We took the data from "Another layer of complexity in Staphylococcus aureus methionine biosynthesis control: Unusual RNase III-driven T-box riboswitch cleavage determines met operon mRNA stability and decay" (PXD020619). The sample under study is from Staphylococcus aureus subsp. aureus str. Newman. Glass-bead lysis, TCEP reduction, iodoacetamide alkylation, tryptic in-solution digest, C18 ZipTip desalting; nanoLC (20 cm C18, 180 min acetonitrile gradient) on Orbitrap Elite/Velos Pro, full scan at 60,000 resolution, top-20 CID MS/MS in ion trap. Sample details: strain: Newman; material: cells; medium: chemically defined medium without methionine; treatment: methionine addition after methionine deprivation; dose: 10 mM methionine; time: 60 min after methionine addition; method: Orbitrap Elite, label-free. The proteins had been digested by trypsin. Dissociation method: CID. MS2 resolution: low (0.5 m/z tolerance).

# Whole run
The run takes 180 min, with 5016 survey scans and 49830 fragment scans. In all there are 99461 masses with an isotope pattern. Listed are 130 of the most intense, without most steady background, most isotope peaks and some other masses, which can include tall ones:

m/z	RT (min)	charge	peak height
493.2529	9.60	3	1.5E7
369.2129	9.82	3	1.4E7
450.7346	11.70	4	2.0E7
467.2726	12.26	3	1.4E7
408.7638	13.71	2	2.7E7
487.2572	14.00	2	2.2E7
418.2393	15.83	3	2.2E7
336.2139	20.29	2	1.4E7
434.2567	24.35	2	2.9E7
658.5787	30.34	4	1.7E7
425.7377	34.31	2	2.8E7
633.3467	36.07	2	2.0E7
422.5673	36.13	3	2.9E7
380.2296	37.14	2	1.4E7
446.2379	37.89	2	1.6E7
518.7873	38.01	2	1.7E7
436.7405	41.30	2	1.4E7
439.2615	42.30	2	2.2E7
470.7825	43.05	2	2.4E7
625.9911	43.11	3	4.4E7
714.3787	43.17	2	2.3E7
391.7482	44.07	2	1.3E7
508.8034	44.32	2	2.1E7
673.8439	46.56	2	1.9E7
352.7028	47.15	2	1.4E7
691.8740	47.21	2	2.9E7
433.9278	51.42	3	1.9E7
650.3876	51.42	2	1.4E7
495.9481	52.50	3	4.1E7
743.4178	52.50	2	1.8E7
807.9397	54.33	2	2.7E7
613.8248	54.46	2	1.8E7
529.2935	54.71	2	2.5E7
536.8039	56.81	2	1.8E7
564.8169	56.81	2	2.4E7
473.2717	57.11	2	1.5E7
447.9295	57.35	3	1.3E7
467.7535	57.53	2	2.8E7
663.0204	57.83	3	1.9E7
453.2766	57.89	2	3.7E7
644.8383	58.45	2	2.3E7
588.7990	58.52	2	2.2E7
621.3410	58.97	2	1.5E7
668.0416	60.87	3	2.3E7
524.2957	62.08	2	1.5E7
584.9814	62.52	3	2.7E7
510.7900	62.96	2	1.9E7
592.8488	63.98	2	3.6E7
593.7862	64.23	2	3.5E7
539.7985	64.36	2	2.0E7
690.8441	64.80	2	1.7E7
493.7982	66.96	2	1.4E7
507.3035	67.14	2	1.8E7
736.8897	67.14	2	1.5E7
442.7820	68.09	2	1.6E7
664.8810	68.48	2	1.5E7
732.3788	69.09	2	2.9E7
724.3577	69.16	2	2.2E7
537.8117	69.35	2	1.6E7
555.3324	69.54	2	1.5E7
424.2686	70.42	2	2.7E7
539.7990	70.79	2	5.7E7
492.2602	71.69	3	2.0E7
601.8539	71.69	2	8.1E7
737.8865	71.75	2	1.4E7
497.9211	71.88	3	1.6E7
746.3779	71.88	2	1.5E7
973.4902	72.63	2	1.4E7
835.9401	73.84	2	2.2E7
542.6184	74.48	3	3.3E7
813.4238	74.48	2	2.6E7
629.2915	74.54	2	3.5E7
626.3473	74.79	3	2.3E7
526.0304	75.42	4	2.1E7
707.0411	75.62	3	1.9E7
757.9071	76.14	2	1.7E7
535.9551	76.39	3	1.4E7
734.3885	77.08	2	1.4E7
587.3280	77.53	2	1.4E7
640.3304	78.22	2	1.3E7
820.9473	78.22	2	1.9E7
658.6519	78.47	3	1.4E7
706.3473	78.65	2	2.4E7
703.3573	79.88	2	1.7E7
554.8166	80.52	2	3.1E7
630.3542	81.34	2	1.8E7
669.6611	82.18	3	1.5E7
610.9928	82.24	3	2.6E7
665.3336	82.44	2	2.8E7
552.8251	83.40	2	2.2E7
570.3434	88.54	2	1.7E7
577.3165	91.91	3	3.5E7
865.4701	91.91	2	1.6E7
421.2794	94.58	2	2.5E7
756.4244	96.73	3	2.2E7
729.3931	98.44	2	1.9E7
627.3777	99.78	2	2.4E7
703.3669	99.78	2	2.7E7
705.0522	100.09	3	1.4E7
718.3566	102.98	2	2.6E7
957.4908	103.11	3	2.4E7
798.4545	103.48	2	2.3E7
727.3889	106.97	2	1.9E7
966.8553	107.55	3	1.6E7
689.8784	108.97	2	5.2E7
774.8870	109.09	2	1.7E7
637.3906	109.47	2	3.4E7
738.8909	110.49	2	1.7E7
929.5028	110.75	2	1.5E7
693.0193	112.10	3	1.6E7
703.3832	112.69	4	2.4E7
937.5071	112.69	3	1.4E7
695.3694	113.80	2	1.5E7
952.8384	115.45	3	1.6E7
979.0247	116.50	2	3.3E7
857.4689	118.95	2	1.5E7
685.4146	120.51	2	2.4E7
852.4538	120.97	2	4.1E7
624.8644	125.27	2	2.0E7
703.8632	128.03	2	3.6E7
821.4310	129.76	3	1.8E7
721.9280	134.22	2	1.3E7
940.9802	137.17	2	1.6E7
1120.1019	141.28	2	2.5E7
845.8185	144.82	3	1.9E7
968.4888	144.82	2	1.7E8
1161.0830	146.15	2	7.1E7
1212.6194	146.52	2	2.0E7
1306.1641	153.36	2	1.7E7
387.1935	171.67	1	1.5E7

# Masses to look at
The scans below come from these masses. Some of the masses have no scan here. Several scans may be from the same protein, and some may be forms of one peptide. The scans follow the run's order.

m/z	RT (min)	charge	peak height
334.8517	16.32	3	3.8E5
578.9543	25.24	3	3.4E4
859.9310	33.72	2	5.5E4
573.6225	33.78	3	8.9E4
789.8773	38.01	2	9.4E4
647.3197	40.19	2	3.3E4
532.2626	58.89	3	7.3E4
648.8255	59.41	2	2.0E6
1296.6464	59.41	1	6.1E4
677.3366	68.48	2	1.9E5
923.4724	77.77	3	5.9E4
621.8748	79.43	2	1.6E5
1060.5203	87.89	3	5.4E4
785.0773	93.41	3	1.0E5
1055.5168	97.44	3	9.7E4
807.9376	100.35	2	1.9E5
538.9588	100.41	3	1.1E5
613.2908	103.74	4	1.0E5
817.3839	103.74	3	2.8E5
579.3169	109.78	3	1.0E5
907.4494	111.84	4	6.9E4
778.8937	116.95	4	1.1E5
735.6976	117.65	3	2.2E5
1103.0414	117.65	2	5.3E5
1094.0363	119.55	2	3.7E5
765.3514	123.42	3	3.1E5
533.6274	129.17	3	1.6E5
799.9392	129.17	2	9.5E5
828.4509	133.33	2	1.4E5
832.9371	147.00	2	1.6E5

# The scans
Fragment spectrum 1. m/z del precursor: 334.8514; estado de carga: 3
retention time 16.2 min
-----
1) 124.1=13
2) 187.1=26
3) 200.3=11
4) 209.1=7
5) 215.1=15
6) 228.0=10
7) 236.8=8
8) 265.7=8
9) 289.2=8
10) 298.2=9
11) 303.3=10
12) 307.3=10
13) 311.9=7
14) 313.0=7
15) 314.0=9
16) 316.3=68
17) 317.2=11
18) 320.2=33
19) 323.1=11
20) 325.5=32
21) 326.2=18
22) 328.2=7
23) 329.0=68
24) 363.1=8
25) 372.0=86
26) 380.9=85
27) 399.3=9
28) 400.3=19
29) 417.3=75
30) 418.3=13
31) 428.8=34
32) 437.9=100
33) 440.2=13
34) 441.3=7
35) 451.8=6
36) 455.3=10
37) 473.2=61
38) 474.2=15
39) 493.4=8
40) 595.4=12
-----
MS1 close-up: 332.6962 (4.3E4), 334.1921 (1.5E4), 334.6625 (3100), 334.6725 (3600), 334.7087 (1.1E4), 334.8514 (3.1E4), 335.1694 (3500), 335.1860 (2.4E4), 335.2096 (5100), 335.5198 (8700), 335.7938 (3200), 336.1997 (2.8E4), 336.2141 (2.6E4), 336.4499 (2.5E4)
Fragment ions: y2 303.3 | y3 417.3 | y3++ 209.1 | y4++ 265.7 | y5++ 307.3 | y6++ 372.0 | b4 473.2 | y3-H2O 399.3 | y3-NH3 400.3 | b4-H2O 455.3 | prec-H2O+++ 329.0 | y3 isotope 418.3 | b4 isotope 474.2
Proposed peptide: M(ox)LET(-h2o)LNRK, 0.60; else M(ox)LE(-h2o)TLNRK, 0.20; else something else, 0.20
Positional isomers that this scan does not fully resolve.
From: Aspartate-semialdehyde dehydrogenase (asd, A0A0H3KGC8)

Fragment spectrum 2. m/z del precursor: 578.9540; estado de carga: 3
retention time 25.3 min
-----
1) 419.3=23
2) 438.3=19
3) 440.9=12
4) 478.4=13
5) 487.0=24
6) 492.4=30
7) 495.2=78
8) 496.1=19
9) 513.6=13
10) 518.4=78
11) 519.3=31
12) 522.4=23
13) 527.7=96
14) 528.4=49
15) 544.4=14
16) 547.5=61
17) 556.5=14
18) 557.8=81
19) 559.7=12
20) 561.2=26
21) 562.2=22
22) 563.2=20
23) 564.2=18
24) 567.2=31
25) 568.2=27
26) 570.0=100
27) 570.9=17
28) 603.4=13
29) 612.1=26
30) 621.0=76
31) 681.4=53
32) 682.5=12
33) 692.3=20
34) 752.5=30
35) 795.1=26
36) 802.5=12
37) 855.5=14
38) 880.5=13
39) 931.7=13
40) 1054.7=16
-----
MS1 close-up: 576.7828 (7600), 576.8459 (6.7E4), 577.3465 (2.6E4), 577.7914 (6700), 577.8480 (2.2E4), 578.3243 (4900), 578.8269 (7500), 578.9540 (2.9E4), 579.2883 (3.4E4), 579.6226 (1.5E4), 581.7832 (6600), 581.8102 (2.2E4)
Fragment ions: y4 438.3 | y5 495.2 | y7 681.4 | y8 752.5 | y9 880.5 | y9++ 440.9 | y10++ 522.4 | b6 692.3 | b7 855.5 | b8++ 492.4 | b9 1054.7 | b9++ 527.7 | b11++ 621.0 | b15++ 795.1 | b11-H2O++ 612.1 | y5 isotope 496.1 | y7 isotope 682.5
Proposed peptide: RVAYTTYQAVSGSGM(ox)K, 0.90
From: Aspartate-semialdehyde dehydrogenase (asd, A0A0H3KGC8)

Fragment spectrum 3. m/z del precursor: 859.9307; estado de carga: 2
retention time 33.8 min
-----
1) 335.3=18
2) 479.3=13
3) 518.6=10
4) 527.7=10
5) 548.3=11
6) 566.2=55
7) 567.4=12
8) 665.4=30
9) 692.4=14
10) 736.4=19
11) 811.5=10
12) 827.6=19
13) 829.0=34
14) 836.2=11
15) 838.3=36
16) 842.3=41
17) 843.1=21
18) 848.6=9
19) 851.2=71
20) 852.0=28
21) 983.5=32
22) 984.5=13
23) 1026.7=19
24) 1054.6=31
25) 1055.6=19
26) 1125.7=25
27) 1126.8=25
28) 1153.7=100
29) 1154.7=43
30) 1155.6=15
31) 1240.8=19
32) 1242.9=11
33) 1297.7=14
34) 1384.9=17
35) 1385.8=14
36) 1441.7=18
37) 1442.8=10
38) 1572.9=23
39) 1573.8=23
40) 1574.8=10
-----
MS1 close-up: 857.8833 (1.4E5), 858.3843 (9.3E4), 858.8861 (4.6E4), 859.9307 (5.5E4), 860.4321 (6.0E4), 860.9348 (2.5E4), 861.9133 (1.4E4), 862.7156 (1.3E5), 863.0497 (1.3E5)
Against scan 2, the neutral mass is about 15.99 Da lighter. Recurring here: that scan's b6 and b9. Moved by the same mass: scan 2's y5 to 479.3, y7 to 665.4, y8 to 736.4.
Fragment ions: y3 335.3 | y5 479.3 | y6 566.2 | y7 665.4 | y8 736.4 | b6 692.4 | b8 983.5 | b9 1054.6 | b10 1153.7 | b11 1240.8 | b12 1297.7 | b14 1441.7 | b15 1572.9 | y6-H2O 548.3 | prec-H2O++ 851.2 | y6 isotope 567.4 | b8 isotope 984.5 | b9 isotope 1055.6 | b10 isotope 1154.7 | b14 isotope 1442.8 | b15 isotope 1573.8
Proposed peptide: RVAYTTYQAVSGSGMK, 0.99
From: Aspartate-semialdehyde dehydrogenase (asd, A0A0H3KGC8)

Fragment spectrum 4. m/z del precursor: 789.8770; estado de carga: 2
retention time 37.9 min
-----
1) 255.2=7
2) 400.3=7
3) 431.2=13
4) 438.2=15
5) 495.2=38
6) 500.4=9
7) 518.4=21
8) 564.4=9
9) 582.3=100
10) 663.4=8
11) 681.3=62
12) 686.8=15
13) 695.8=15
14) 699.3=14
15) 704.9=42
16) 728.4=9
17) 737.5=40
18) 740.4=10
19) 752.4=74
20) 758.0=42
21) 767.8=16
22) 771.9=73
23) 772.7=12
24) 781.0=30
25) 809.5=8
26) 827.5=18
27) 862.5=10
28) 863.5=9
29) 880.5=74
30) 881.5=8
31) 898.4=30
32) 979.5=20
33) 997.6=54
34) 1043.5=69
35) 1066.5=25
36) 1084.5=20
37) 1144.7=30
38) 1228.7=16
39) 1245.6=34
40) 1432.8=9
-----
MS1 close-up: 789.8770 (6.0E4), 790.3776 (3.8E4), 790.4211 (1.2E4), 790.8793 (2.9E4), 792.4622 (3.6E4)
Relative to scan 2, this peptide measures about 156.10 Da lighter. Recurring here: that scan's y4, y5, y7, y8 and y9. Shifted by that mass: that scan's b7 to 699.3 (b6 here), b9 to 898.4 (b8 here).
Fragment ions: y4 438.2 | y5 495.2 | y6 582.3 | y7 681.3 | y8 752.4 | y9 880.5 | y10 1043.5 | y11 1144.7 | y12 1245.6 | y13++ 704.9 | y14++ 740.4 | b6 699.3 | b7 827.5 | b8 898.4 | b9 997.6 | b10 1084.5 | b12 1228.7 | b14 1432.8 | y7-H2O 663.4 | y9-H2O 862.5 | b5-H2O 518.4 | b7-H2O 809.5 | b9-H2O 979.5 | b10-H2O 1066.5 | prec-H2O++ 781.0
Proposed peptide: VAYTTYQAVSGSGM(ox)K, 0.99
From: Aspartate-semialdehyde dehydrogenase (asd, A0A0H3KGC8)

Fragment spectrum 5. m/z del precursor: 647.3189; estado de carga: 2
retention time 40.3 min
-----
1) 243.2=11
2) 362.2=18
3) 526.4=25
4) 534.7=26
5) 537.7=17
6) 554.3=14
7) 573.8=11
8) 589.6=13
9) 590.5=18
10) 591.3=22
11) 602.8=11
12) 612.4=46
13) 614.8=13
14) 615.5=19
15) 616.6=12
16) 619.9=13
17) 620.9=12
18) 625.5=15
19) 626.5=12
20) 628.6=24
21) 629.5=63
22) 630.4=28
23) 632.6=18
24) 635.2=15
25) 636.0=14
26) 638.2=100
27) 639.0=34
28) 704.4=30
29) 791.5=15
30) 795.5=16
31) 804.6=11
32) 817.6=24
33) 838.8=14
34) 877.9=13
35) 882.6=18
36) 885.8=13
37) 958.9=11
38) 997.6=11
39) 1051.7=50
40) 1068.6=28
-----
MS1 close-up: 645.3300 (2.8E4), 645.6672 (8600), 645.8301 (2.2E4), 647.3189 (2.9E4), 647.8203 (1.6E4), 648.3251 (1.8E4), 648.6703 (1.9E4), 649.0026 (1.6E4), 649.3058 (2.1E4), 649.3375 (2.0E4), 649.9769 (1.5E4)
Fragment ions: y3 362.2 | y7 817.6 | y9 1051.7 | y9++ 526.4 | b2 243.2 | y5 or b5 590.5 | y6 or b6 704.4 | prec-H2O++ 638.2
Proposed peptide: IESM(ox)LNDINTK, 0.98
From: Uncharacterized protein (NWMN_2332, A0A0H3KAC7)

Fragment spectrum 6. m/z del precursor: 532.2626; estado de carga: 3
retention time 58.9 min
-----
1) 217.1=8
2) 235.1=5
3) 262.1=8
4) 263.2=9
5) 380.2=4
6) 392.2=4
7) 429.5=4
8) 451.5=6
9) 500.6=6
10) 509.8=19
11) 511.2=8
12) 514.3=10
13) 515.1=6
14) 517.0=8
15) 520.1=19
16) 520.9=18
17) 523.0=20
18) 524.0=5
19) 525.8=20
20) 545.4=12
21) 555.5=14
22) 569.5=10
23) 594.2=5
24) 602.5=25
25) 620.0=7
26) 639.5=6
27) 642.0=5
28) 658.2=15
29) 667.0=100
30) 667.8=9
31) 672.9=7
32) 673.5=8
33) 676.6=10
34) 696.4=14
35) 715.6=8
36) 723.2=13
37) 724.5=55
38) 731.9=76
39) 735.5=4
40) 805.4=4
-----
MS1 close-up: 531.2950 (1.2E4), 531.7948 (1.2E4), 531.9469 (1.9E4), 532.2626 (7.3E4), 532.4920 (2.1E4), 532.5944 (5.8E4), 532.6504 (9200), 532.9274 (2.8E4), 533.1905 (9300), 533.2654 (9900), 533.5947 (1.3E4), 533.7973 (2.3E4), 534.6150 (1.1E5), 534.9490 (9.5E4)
Fragment ions: y10++ 525.8 | y11++ 569.5 | b5 545.4 | b6 658.2 | b7 805.4 | b11++ 639.5 | b13++ 696.4 | b14++ 731.9
Proposed peptide: SKLESLFKDDNGGAN, 0.99
From: Uncharacterized protein (NWMN_2332, A0A0H3KAC7)

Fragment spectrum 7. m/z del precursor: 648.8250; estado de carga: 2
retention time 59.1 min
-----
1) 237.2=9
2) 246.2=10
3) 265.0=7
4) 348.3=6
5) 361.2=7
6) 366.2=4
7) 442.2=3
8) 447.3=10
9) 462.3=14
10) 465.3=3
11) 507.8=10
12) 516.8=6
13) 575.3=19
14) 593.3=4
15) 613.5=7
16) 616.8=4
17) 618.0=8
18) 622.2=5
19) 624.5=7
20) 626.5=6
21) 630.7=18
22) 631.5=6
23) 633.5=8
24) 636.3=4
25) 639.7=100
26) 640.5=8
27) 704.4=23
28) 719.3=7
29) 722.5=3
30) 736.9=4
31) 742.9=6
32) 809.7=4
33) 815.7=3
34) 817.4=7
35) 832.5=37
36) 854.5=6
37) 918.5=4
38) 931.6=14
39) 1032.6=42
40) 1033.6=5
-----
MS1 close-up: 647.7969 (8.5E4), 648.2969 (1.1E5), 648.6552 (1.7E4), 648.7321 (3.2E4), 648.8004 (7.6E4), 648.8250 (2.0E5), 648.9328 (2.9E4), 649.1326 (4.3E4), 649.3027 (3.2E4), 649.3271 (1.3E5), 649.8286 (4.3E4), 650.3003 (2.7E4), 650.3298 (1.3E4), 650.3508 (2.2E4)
Fragment ions: y2 246.2 | y3 361.2 | y4 462.3 | y5 575.3 | y6 704.4 | y7 832.5 | y8 931.6 | y9 1032.6 | y9++ 516.8 | b2 265.0 | b3 366.2 | b4 465.3 | b5 593.3 | b6 722.5 | y9-H2O++ 507.8 | b3-H2O 348.3 | b4-H2O 447.3 | b7-H2O 817.4 | b8-H2O 918.5 | a2 237.2 | prec-H2O++ 639.7
Proposed peptide: TYTVQELTDAR, 0.99
From: Aspartate-semialdehyde dehydrogenase (asd, A0A0H3KGC8)

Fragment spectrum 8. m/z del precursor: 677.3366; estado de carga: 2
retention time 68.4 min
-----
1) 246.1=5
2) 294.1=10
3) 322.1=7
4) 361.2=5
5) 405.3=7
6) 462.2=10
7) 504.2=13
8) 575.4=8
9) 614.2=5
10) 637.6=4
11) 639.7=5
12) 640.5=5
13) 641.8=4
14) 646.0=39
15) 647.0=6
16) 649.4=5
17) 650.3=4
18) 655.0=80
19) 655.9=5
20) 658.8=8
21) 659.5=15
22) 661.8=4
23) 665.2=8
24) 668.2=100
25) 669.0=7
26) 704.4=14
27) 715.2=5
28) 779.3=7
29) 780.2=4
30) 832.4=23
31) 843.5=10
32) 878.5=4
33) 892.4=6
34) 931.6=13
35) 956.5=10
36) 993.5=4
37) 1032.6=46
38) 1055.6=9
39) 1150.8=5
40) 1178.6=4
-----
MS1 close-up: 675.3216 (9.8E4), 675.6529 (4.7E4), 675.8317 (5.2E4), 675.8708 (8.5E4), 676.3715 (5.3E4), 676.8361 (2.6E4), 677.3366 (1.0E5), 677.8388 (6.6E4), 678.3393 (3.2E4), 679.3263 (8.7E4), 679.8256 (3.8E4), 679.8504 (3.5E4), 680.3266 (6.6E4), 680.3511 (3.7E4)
Relative to scan 7, the neutral mass is about 57.02 Da heavier. Recurring here: scan 7's y2, y3, y4, y5, y6, y7, y8 and y9. Moved by the same mass: that scan's b2 to 322.1, b5 to 650.3, b6 to 779.3.
Fragment ions: y2 246.1 | y3 361.2 | y4 462.2 | y5 575.4 | y6 704.4 | y7 832.4 | y8 931.6 | y9 1032.6 | b2 322.1 | b5 650.3 | b6 779.3 | b7 892.4 | b8 993.5 | y10-NH3 1178.6 | b3-H2O 405.3 | b4-H2O 504.2 | a2 294.1 | prec-H2O++ 668.2 | b6 isotope 780.2
Proposed peptide: (cam)-TYTVQELTDAR, 0.60; else something else, 0.40
From: Aspartate-semialdehyde dehydrogenase (asd, A0A0H3KGC8), if the peptide is right

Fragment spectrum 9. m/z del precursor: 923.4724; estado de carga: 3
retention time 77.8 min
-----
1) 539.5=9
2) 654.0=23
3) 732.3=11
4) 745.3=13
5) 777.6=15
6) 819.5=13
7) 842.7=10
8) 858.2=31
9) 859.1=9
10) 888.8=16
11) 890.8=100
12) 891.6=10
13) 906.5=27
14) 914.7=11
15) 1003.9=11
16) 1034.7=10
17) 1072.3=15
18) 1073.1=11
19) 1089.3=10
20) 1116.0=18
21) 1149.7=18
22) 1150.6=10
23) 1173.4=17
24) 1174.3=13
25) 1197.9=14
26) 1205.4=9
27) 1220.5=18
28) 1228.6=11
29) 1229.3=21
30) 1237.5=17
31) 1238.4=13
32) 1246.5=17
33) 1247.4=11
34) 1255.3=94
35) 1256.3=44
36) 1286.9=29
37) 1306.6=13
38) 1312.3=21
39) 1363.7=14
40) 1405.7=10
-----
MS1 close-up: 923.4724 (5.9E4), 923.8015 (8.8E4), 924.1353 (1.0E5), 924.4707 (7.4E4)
Fragment ions: y7 777.6 | y8 906.5 | y9 1034.7 | y10 1149.7 | y12 1363.7 | y18++ 1003.9 | y19++ 1072.3 | y20++ 1116.0 | y21++ 1173.4 | y22++ 1237.5 | y23++ 1286.9 | y23+++ 858.2 | y24+++ 890.8 | b5 539.5 | b12 1306.6 | b12++ 654.0 | b13 1405.7 | b22++ 1197.9 | b23++ 1255.3 | y13++ or b20+++ 732.3 | y10 isotope 1150.6
Proposed peptide: VPVQDSHSVEIDVTLDKETTAEDIK, 0.90
From: Aspartate-semialdehyde dehydrogenase (asd, A0A0H3KGC8)

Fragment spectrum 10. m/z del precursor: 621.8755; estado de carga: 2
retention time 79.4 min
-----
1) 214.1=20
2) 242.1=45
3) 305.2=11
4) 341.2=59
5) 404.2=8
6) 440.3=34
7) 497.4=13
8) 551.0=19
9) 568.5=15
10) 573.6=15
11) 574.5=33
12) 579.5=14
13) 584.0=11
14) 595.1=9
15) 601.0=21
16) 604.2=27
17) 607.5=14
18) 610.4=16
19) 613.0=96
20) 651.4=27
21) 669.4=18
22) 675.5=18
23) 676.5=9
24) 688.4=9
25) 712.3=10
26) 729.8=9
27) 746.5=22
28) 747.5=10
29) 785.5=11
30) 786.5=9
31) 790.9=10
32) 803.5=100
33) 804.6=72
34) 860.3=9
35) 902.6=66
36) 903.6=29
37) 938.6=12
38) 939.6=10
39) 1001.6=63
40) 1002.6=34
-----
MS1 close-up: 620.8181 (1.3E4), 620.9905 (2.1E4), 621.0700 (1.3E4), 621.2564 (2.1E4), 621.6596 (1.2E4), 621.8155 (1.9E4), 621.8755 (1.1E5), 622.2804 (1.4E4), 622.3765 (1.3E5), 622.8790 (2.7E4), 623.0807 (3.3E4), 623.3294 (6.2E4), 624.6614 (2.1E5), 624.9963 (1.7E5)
Fragment ions: y3 305.2 | y4 404.2 | y6 574.5 | y7 675.5 | y8 746.5 | y9 803.5 | y10 902.6 | y11 1001.6 | b2 242.1 | b3 341.2 | b4 440.3 | b5 497.4 | b6 568.5 | b7 669.4 | b10 938.6 | y9-H2O 785.5 | b7-H2O 651.4 | a2 214.1 | prec-H2O++ 613.0 | y7 isotope 676.5 | y8 isotope 747.5 | y10 isotope 903.6 | y11 isotope 1002.6
Proposed peptide: (cam)-LAVVGATGLVGTK, 0.70; else something else, 0.30
From: Aspartate-semialdehyde dehydrogenase (asd, A0A0H3KGC8), if the peptide is right

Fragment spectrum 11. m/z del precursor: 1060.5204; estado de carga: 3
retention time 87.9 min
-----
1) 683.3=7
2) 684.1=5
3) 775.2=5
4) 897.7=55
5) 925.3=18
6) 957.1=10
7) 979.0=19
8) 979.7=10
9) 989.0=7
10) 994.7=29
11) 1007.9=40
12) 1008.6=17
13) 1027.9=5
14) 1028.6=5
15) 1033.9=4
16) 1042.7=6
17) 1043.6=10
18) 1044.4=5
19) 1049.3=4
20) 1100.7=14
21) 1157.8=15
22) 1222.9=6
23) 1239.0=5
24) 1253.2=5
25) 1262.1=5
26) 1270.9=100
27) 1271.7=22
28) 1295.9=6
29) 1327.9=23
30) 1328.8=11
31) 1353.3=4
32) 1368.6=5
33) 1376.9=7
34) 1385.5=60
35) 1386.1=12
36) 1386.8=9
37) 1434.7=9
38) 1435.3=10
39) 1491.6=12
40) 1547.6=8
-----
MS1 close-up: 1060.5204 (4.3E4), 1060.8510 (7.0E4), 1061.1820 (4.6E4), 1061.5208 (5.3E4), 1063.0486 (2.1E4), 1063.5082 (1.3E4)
Fragment ions: y12++ 683.3 | y16++ 897.7 | y17++ 979.0 | y18++ 1043.6 | y19++ 1100.7 | y20++ 1157.8 | y22++ 1270.9 | y23++ 1327.9 | y24++ 1385.5 | y25++ 1434.7 | y25+++ 957.1 | y26++ 1491.6 | y26+++ 994.7 | b12 1386.8 | b18++ 1008.6 | b12-H2O 1368.6
Proposed peptide: VVLVDNPENNEYPM(ox)AINSTNKDEVFVGR, 0.90
From: Aspartate-semialdehyde dehydrogenase (asd, A0A0H3KGC8)

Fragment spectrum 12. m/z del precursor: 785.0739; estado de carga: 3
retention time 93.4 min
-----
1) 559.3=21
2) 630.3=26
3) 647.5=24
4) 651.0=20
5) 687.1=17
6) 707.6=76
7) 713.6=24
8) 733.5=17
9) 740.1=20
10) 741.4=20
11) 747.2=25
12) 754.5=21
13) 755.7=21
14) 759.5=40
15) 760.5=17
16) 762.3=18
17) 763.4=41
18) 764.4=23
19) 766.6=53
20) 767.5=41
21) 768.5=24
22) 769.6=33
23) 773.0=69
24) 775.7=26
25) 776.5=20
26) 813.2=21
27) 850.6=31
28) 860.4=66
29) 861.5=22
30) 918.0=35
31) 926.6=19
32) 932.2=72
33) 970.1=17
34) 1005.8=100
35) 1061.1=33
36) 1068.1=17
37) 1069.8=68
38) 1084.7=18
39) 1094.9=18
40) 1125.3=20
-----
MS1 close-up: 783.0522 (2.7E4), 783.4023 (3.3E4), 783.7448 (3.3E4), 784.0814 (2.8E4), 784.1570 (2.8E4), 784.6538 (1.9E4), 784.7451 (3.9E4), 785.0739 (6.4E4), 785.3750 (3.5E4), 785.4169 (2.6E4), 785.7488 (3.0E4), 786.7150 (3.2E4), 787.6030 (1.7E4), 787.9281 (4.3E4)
Fragment ions: y5 559.3 | y6 630.3 | y7 759.5 | y8 860.4 | y15++ 850.6 | y16++ 932.2 | y17++ 1005.8 | y7 isotope 760.5 | y8 isotope 861.5
Proposed peptide: LTQ(deam)FYQDQINKLTEANNALK, 0.25; else LTQFYQDQIN(deam)KLTEANNALK, 0.20; else LTQFYQDQINKLTEANNALK at M+1, 0.15; else LTQFYQDQ(deam)INKLTEANNALK, 0.15; else something else, 0.25
From: Uncharacterized protein (NWMN_2332, A0A0H3KAC7), if the peptide is right

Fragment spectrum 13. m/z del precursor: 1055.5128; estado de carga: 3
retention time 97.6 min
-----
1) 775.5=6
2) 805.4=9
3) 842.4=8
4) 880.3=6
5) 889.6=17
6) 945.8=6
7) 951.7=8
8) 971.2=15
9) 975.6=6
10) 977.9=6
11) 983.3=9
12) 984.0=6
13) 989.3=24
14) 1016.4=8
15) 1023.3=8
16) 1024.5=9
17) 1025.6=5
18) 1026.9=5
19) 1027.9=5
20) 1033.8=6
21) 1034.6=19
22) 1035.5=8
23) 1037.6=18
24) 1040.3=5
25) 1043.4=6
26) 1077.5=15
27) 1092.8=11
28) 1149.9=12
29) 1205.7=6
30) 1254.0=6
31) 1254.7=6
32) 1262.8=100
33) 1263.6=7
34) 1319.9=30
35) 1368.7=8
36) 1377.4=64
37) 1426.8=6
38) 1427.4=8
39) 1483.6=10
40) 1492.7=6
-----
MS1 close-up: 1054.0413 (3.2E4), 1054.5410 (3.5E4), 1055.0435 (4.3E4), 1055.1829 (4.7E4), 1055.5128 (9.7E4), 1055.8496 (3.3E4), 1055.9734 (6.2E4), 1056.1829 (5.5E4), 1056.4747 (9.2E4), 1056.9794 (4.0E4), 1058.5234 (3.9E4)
Fragment ions: y14++ 775.5 | y16++ 889.6 | y17++ 971.2 | y19++ 1092.8 | y20++ 1149.9 | y22++ 1262.8 | y23++ 1319.9 | y24++ 1377.4 | y25++ 1427.4 | y26++ 1483.6 | y24-H2O++ 1368.7 | b10-H2O 1077.5
Proposed peptide: VVLVDNPENN(deam)EYPMAINSTNKDEVFVGR, 0.40; else VVLVDNPEN(deam)NEYPMAINSTNKDEVFVGR, 0.25; else VVLVDN(deam)PENNEYPMAINSTNKDEVFVGR, 0.10; else VVLVDNPENNEYPMAINSTN(deam)KDEVFVGR, 0.05; else something else, 0.20
Positional isomers that this scan does not fully resolve.
From: Aspartate-semialdehyde dehydrogenase (asd, A0A0H3KGC8), if the peptide is right

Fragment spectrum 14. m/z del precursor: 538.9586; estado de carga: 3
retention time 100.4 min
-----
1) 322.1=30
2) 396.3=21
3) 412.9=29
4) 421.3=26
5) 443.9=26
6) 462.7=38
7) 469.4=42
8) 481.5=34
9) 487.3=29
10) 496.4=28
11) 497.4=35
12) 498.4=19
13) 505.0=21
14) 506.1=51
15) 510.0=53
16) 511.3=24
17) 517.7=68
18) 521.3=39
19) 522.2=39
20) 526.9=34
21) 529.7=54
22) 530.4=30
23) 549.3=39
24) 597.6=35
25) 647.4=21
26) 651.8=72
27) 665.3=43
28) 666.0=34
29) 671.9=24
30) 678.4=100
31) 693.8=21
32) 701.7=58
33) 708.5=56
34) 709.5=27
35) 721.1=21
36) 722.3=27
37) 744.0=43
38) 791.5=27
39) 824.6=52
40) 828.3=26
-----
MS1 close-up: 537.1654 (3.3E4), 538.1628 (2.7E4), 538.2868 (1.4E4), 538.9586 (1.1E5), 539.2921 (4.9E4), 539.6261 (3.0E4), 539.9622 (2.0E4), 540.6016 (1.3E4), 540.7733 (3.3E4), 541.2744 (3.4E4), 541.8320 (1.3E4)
Fragment ions: y2 322.1 | y3 421.3 | y4 549.3 | y5 678.4 | y6 791.5 | y6++ 396.3 | y8++ 510.0 | y11++ 651.8 | y12++ 708.5 | y13++ 744.0 | b9 824.6 | b9++ 412.9 | b10++ 469.4 | b13++ 647.4 | b14++ 721.1
Proposed peptide: GAALNAVQVLEQVM(ox)R, 0.99
From: Aspartate-semialdehyde dehydrogenase (asd, A0A0H3KGC8)

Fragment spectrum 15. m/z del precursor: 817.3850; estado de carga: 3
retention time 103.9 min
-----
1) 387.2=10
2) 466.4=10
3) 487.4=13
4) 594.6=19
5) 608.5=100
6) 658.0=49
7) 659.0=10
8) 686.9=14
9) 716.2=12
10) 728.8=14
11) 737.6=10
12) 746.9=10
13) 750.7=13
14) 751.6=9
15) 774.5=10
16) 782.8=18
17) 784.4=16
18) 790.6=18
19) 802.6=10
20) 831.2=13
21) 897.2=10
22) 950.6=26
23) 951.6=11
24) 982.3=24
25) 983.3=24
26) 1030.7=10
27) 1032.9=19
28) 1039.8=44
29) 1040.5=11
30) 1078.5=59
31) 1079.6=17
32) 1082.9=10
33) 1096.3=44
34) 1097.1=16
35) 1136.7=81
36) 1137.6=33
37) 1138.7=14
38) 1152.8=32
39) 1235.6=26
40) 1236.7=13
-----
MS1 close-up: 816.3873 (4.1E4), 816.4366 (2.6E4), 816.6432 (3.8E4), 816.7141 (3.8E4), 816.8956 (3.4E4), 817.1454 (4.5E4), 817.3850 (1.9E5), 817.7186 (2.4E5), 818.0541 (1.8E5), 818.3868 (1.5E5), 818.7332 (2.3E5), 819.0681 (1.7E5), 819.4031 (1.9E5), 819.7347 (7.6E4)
Fragment ions: y4 487.4 | y7 790.6 | y8 950.6 | y9 1136.7 | y10 1235.6 | y11++ 686.9 | y17++ 1032.9 | b3 387.2 | b8++ 466.4 | b9 1078.5 | b10++ 608.5 | b11++ 658.0 | b13++ 831.2 | b16++ 982.3 | b17++ 1039.8 | b18++ 1096.3 | b19++ 1152.8 | b17-H2O++ 1030.7 | y8 isotope 951.6 | b9 isotope 1079.6 | y9 isotope 1137.6 | y10 isotope 1236.7
Proposed peptide: RDDSLENTFHVWC(cam)TSDNLLK, 0.99
From: Aspartate-semialdehyde dehydrogenase (asd, A0A0H3KGC8)

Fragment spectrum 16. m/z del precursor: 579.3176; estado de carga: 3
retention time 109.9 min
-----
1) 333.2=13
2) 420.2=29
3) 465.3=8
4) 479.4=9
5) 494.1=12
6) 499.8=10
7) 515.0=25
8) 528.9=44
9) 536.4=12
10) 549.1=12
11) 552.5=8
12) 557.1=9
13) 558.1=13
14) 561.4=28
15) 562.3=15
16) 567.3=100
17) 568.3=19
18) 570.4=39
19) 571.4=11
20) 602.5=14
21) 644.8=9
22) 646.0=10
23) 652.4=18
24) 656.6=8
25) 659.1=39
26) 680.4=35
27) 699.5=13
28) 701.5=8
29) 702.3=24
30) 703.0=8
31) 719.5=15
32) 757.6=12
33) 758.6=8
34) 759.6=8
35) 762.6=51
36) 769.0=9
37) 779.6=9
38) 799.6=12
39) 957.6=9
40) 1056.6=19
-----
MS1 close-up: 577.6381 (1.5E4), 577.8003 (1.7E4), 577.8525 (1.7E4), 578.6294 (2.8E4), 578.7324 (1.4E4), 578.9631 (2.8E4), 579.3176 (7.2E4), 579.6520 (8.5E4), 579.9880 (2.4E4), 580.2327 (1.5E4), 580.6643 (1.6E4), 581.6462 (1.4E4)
Fragment ions: y3 333.2 | y4 420.2 | y5 567.3 | y6 680.4 | y7 779.6 | b8 957.6 | b8++ 479.4 | b9 1056.6 | b9++ 528.9 | b11++ 659.1 | b12++ 702.3 | y5 isotope 568.3
Proposed peptide: KNIPFDELVLFSSAR, 0.90
From: Aspartate-semialdehyde dehydrogenase (asd, A0A0H3KGC8)

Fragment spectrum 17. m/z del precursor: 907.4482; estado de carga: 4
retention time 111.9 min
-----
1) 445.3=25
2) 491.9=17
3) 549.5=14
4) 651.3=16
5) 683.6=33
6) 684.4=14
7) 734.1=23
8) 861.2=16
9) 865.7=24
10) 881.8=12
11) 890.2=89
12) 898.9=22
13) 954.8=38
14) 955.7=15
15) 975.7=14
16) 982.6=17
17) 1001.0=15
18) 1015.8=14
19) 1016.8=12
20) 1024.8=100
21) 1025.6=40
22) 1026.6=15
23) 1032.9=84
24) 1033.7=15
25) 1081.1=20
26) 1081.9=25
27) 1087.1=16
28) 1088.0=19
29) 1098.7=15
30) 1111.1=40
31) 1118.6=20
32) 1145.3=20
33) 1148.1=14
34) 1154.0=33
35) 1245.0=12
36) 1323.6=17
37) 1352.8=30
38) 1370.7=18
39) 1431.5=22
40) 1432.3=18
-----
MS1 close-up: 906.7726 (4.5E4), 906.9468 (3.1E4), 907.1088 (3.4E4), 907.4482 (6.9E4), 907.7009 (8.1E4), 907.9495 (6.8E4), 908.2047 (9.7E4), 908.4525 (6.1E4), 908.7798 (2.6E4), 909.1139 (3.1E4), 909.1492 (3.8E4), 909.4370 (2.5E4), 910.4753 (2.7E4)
Fragment ions: y8 982.6 | y8++ 491.9 | y9++ 549.5 | y16+++ 651.3 | y17++ 1024.8 | y17+++ 683.6 | y18++ 1081.1 | y21++ 1245.0 | y24++ 1431.5 | y26+++ 1032.9 | y27+++ 1087.1 | y29+++ 1154.0 | b13++ 734.1 | b23++ 1323.6 | b29+++ 1118.6 | y24+++ or b17-H2O++ 954.8
Proposed peptide: APEAYPHPIYNNVLPHIDVFLEN(deam)GYTKEEQK, 0.80; else something else, 0.20
From: Aspartate-semialdehyde dehydrogenase (asd, A0A0H3KGC8), if the peptide is right

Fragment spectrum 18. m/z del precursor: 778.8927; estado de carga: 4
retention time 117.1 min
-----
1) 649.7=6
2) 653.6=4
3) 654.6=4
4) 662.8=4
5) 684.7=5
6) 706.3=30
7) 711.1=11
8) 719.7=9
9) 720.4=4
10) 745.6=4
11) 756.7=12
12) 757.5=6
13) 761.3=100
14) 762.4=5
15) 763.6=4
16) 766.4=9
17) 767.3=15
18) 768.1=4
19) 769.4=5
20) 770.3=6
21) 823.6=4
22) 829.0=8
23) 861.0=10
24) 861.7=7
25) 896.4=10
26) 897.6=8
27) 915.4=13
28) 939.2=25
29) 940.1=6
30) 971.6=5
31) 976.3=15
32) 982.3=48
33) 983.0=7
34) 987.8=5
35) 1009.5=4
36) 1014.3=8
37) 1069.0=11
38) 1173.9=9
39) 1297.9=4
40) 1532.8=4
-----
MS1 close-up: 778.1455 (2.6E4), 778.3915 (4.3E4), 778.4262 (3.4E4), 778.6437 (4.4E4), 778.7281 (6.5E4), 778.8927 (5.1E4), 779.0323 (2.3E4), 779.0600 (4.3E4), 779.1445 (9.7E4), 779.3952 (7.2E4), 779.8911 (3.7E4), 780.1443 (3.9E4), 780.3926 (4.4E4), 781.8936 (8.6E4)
Fragment ions: y6 711.1 | y8 971.6 | y13 1532.8 | y13++ 767.3 | y14++ 823.6 | y18++ 1069.0 | y20++ 1173.9 | y21+++ 829.0 | y22+++ 861.0 | y23+++ 915.4 | y24+++ 939.2 | y25+++ 982.3 | b7 766.4 | b9 or y25-H2O+++ 976.3
Proposed peptide: APEAYPHPIYNN(deam)VLPHIDVFLENGYTK, 0.50; else APEAYPHPIYN(deam)NVLPHIDVFLENGYTK, 0.40
Positional isomers that this scan does not fully resolve.
From: Aspartate-semialdehyde dehydrogenase (asd, A0A0H3KGC8)

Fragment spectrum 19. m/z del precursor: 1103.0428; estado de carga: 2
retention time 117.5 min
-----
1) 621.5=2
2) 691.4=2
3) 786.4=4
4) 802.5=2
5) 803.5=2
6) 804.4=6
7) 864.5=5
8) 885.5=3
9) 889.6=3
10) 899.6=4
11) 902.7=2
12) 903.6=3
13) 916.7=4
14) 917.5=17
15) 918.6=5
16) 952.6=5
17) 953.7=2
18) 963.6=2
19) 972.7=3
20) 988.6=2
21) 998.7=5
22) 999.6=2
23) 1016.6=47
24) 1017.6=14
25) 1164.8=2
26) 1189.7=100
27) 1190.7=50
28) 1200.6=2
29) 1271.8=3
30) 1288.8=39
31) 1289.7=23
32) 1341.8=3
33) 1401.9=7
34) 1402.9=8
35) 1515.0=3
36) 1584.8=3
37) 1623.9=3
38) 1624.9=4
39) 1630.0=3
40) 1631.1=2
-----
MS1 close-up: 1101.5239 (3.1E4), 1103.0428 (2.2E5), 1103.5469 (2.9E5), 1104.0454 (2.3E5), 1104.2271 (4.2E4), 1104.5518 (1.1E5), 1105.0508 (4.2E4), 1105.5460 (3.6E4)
Fragment ions: y5 621.5 | y7 864.5 | y8 963.6 | y10 1189.7 | y11 1288.8 | y12 1401.9 | y13 1515.0 | y14 1630.0 | b6 691.4 | b7 804.4 | b8 917.5 | b9 1016.6 | b12 1341.8 | b14 1584.8 | b7-H2O 786.4 | b8-H2O 899.6 | b9-H2O 998.7 | a8 889.6 | a9 988.6 | b8 isotope 918.6 | b9-H2O isotope 999.6 | b9 isotope 1017.6 | y10 isotope 1190.7 | y11 isotope 1289.7 | y12 isotope 1402.9 | y14 isotope 1631.1
Proposed peptide: M(ox)AEDIDLIVPEVNEPTFTR, 0.90
From: Aspartate-semialdehyde dehydrogenase (asd, A0A0H3KGC8)

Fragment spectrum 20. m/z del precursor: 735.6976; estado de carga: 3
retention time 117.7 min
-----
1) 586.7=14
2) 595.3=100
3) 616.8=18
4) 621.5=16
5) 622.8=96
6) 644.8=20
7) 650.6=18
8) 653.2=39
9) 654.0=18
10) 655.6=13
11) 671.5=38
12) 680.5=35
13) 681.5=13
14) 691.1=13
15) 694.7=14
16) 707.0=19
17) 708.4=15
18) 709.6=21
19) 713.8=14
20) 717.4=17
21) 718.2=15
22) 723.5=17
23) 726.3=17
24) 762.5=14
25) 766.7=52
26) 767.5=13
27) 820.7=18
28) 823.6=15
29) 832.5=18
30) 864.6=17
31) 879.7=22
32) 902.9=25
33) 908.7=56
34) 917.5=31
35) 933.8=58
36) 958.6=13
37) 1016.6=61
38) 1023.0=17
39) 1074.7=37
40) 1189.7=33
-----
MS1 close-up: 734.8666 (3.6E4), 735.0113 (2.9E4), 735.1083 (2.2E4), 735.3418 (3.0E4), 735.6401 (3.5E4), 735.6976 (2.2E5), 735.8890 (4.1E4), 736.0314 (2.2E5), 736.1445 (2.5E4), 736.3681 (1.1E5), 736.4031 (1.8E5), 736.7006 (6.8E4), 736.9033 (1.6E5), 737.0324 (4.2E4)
The same neutral mass as scan 19, in a different charge state and at about the same time. Recurring here: scan 19's b8, y5, y7 and y10.
Fragment ions: y5 621.5 | y7 864.6 | y10 1189.7 | y10++ 595.3 | y11++ 644.8 | b8 917.5 | b12++ 671.5 | b15-H2O++ 832.5
Proposed peptide: M(ox)AEDIDLIVPEVNEPTFTR, 0.90
From: Aspartate-semialdehyde dehydrogenase (asd, A0A0H3KGC8)

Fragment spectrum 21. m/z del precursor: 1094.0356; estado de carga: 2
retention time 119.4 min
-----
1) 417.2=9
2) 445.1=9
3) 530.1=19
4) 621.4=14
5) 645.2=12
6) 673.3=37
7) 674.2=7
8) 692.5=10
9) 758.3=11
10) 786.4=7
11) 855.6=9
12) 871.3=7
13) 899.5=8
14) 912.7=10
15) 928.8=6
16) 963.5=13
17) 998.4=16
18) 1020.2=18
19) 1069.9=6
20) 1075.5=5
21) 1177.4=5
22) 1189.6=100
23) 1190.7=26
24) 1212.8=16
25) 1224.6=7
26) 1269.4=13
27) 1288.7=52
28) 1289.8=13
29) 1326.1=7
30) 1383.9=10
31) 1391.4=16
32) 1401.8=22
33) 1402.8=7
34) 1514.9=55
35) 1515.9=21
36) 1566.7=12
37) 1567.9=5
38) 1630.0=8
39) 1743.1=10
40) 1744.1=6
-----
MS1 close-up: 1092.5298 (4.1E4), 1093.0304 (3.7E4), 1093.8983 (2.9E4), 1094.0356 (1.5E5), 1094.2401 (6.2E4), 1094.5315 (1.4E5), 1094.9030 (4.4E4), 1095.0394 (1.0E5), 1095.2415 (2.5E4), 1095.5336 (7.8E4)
Fragment ions: y5 621.4 | y8 963.5 | y10 1189.6 | y11 1288.7 | y12 1401.8 | y13 1514.9 | y14 1630.0 | y15 1743.1 | b4 445.1 | b6 673.3 | b7 786.4 | b8 899.5 | b9 998.4 | b11 1224.6 | b14 1566.7 | y9-NH3 1075.5 | y12-H2O++ 692.5 | a4 417.2 | a5 530.1 | a7 758.3 | a8 871.3 | a6 or y11++ 645.2 | b6 isotope 674.2 | y10 isotope 1190.7 | y11 isotope 1289.8 | y12 isotope 1402.8 | y13 isotope 1515.9 | b14 isotope 1567.9 | y15 isotope 1744.1
Proposed peptide: M(ox)AED(-h2o)IDLIVPEVNEPTFTR, 0.45; else M(ox)AE(-h2o)DIDLIVPEVNEPTFTR, 0.40; else something else, 0.15
Positional isomers that this scan does not fully resolve.
From: Aspartate-semialdehyde dehydrogenase (asd, A0A0H3KGC8)

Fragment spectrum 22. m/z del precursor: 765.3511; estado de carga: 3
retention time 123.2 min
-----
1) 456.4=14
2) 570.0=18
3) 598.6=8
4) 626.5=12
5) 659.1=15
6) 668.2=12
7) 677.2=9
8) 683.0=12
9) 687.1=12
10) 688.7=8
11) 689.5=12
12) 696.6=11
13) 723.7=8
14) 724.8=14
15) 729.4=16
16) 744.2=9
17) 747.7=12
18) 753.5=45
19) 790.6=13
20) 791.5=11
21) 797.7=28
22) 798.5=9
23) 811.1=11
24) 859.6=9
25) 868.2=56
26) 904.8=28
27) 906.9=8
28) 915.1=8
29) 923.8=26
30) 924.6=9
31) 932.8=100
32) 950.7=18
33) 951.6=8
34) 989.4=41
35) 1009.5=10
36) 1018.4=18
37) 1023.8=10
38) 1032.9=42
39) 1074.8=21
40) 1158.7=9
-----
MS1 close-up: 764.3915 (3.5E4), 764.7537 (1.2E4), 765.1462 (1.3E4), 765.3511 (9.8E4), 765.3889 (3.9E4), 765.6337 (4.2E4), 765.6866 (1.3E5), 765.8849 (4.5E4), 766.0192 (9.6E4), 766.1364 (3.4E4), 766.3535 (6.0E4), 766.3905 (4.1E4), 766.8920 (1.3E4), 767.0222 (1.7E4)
Against scan 15, the neutral mass is about 156.10 Da lighter. Recurring here: that scan's y7, y8, y11++ and y17++. Shifted by that mass, divided by the ion's charge: scan 15's b18++ to 1018.4 (b17++ here), b19++ to 1074.8 (b18++ here).
Fragment ions: y6 689.5 | y7 790.6 | y8 950.7 | y11++ 687.1 | y13++ 811.1 | y14++ 868.2 | y15++ 932.8 | y16++ 989.4 | y17++ 1032.9 | y17+++ 688.7 | b10 1158.7 | b15++ 904.8 | b17++ 1018.4 | b18++ 1074.8 | y8 isotope 951.6
Proposed peptide: DDSLENTFHVWC(cam)TSDNLLK, 0.99
From: Aspartate-semialdehyde dehydrogenase (asd, A0A0H3KGC8)

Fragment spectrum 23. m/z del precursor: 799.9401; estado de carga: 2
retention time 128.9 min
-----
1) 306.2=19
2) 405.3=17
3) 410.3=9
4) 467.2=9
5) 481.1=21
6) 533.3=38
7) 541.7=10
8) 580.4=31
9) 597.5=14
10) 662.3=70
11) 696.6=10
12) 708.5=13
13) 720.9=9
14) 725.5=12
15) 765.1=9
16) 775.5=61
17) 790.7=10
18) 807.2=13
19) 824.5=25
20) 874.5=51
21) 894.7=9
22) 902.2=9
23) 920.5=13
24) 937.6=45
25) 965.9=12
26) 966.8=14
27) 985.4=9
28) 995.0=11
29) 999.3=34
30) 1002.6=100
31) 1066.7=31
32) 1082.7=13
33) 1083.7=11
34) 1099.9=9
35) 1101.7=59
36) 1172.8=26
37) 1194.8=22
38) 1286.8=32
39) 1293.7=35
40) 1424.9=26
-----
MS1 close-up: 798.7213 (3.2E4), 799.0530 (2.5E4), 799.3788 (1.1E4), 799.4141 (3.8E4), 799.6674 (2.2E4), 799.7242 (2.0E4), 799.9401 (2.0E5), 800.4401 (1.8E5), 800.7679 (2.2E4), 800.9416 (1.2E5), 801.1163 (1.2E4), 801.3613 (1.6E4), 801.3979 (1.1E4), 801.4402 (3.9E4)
Relative to scan 14, this peptide measures about 15.99 Da lighter. Shared peaks include that scan's b9. Moved by the same mass: scan 14's y2 to 306.2, y3 to 405.3, y4 to 533.3, y5 to 662.3, y6 to 775.5.
Fragment ions: y2 306.2 | y3 405.3 | y4 533.3 | y5 662.3 | y6 775.5 | y7 874.5 | y8 1002.6 | y9 1101.7 | y10 1172.8 | y11 1286.8 | b7 597.5 | b8 725.5 | b9 824.5 | b10 937.6 | b11 1066.7 | b12 1194.8 | b13 1293.7 | b14 1424.9 | b5-NH3 410.3 | b7-NH3 580.4 | b8-NH3 708.5 | b10-NH3 920.5
Proposed peptide: GAALNAVQVLEQVMR, 0.99
From: Aspartate-semialdehyde dehydrogenase (asd, A0A0H3KGC8)

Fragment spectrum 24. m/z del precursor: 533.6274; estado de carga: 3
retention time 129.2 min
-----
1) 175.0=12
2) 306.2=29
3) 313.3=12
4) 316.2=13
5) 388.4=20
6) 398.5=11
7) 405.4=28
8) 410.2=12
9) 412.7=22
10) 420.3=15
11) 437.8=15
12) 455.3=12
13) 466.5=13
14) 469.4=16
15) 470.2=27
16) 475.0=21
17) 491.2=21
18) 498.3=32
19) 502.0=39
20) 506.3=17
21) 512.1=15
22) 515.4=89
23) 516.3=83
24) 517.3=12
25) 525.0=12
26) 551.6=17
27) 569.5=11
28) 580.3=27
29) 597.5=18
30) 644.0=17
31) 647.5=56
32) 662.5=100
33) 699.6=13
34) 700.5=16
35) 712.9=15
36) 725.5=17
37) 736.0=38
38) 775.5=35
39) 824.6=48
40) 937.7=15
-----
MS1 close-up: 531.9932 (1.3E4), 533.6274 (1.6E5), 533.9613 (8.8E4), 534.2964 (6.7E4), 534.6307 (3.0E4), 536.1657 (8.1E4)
Same neutral mass as scan 23, in a different charge state and at about the same time. The peaks in common include that scan's b7, b8, b9, b10, y2, y3, y5 and y6.
Fragment ions: y2 306.2 | y3 405.4 | y5 662.5 | y6 775.5 | y7++ 437.8 | y8++ 502.0 | y9++ 551.6 | y11++ 644.0 | y12++ 700.5 | y13++ 736.0 | b4 313.3 | b6 498.3 | b7 597.5 | b8 725.5 | b9 824.6 | b10 937.7 | b10++ 469.4 | b13++ 647.5 | b14++ 712.9 | y4-H2O 515.4 | b11-H2O++ 525.0
Proposed peptide: GAALNAVQVLEQVMR, 0.99
From: Aspartate-semialdehyde dehydrogenase (asd, A0A0H3KGC8)

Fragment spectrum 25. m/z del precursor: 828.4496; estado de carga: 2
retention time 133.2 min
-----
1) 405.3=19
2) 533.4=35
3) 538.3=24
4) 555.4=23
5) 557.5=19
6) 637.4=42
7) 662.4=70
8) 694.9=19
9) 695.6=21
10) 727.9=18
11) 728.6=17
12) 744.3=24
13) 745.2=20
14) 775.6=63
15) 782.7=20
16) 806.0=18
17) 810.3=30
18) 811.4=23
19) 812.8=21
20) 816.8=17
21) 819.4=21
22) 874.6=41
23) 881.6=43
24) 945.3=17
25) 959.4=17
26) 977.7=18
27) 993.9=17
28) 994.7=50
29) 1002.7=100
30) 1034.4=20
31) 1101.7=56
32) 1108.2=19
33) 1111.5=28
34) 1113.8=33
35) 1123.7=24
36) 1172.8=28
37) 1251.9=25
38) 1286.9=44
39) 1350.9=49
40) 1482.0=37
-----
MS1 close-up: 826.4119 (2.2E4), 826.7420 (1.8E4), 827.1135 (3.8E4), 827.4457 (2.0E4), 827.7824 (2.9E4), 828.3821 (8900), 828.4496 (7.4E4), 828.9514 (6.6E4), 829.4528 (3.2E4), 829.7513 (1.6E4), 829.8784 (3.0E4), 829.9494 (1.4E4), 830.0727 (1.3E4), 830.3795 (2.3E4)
Against scan 23, this peptide measures about 57.02 Da heavier. Shared peaks include scan 23's y4, y5, y6, y7, y8, y9, y10 and y11. Shifted by that mass: scan 23's b8 to 782.7, b9 to 881.6, b10 to 994.7, b11 to 1123.7, b12 to 1251.9.
Fragment ions: y3 405.3 | y4 533.4 | y5 662.4 | y6 775.6 | y7 874.6 | y8 1002.7 | y9 1101.7 | y10 1172.8 | y11 1286.9 | b6 555.4 | b8 782.7 | b9 881.6 | b10 994.7 | b11 1123.7 | b12 1251.9 | b13 1350.9 | b14 1482.0 | b6-NH3 538.3 | b10-NH3 977.7 | prec-H2O++ 819.4
Proposed peptide: (cam)-GAALNAVQVLEQVMR, 0.70; else something else, 0.30
From: Aspartate-semialdehyde dehydrogenase (asd, A0A0H3KGC8), if the peptide is right

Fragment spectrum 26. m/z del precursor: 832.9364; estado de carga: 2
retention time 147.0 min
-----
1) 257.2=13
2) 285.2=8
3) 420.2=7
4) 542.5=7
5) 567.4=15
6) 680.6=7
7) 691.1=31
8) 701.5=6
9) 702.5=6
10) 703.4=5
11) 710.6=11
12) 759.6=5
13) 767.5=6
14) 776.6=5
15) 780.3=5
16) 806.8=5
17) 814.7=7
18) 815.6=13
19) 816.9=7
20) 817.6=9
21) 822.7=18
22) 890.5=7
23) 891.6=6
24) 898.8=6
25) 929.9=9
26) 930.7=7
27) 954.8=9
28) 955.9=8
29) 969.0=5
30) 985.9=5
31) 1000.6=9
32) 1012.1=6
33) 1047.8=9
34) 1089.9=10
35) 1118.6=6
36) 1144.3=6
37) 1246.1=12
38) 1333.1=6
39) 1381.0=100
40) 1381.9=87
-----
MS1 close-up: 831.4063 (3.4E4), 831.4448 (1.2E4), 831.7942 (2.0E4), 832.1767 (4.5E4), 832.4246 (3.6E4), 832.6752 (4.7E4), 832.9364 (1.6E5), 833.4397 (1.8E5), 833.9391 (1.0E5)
Fragment ions: y4 420.2 | y5 567.4 | y6 680.6 | y12 1381.0 | y12++ 691.1 | b2 285.2 | b8 985.9 | b10 1246.1 | y10-H2O 1118.6 | a2 257.2 | y12 isotope 1381.9
Proposed peptide: (cam)-NIPFDELVLFSSAR, 0.40; else something else, 0.60
From: Aspartate-semialdehyde dehydrogenase (asd, A0A0H3KGC8), if the peptide is right

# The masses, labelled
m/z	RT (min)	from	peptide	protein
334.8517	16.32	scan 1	M(ox)LET(-h2o)LNRK (site uncertain)	asd
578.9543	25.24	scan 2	RVAYTTYQAVSGSGM(ox)K	asd
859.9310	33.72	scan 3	RVAYTTYQAVSGSGMK	asd
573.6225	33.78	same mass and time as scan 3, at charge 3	RVAYTTYQAVSGSGMK	asd
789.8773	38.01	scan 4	VAYTTYQAVSGSGM(ox)K	asd
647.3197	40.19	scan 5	IESM(ox)LNDINTK	Uncharacterized protein (A0A0H3KAC7)
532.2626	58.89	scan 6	SKLESLFKDDNGGAN	Uncharacterized protein (A0A0H3KAC7)
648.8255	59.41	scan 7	TYTVQELTDAR	asd
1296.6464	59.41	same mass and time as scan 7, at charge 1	TYTVQELTDAR	asd
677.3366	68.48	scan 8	(cam)-TYTVQELTDAR (uncertain)	asd, if the peptide is right
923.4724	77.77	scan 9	VPVQDSHSVEIDVTLDKETTAEDIK	asd
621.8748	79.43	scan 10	(cam)-LAVVGATGLVGTK (uncertain)	asd, if the peptide is right
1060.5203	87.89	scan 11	VVLVDNPENNEYPM(ox)AINSTNKDEVFVGR	asd
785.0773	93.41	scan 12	LTQ(deam)FYQDQINKLTEANNALK (only a guess)	Uncharacterized protein (A0A0H3KAC7), if the peptide is right
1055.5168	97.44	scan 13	VVLVDNPENN(deam)EYPMAINSTNKDEVFVGR (only a guess)	asd, if the peptide is right
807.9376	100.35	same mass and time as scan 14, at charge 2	GAALNAVQVLEQVM(ox)R	asd
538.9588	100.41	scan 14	GAALNAVQVLEQVM(ox)R	asd
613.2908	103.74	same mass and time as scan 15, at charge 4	RDDSLENTFHVWC(cam)TSDNLLK	asd
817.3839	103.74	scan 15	RDDSLENTFHVWC(cam)TSDNLLK	asd
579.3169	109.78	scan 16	KNIPFDELVLFSSAR	asd
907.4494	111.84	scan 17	APEAYPHPIYNNVLPHIDVFLEN(deam)GYTKEEQK (uncertain)	asd, if the peptide is right
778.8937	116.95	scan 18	APEAYPHPIYNN(deam)VLPHIDVFLENGYTK (site uncertain)	asd
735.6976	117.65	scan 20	M(ox)AEDIDLIVPEVNEPTFTR	asd
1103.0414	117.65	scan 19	M(ox)AEDIDLIVPEVNEPTFTR	asd
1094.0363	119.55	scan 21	M(ox)AED(-h2o)IDLIVPEVNEPTFTR (site uncertain)	asd
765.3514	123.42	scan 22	DDSLENTFHVWC(cam)TSDNLLK	asd
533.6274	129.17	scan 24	GAALNAVQVLEQVMR	asd
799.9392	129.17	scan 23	GAALNAVQVLEQVMR	asd
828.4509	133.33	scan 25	(cam)-GAALNAVQVLEQVMR (uncertain)	asd, if the peptide is right
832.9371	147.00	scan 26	(cam)-NIPFDELVLFSSAR (only a guess)	asd, if the peptide is right

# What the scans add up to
- Scans 1, 2, 3, 4, 7, 9, 11, 14, 15, 16, 18, 19, 20, 21, 22, 23 and 24: 12 peptides of Aspartate-semialdehyde dehydrogenase (asd, A0A0H3KGC8). These scans cover residues 17-38, 50-60, 100-118, 146-161, 174-200, 227-251, 260-287 and 290-324 of its 329 residues. Scans 8, 10, 13, 17, 25 and 26 may belong here too.
- Scans 5 and 6: 2 peptides of Uncharacterized protein (NWMN_2332, A0A0H3KAC7). These scans cover residues 189-199 and 205-219 of its 219 residues. Scan 12 may belong here too.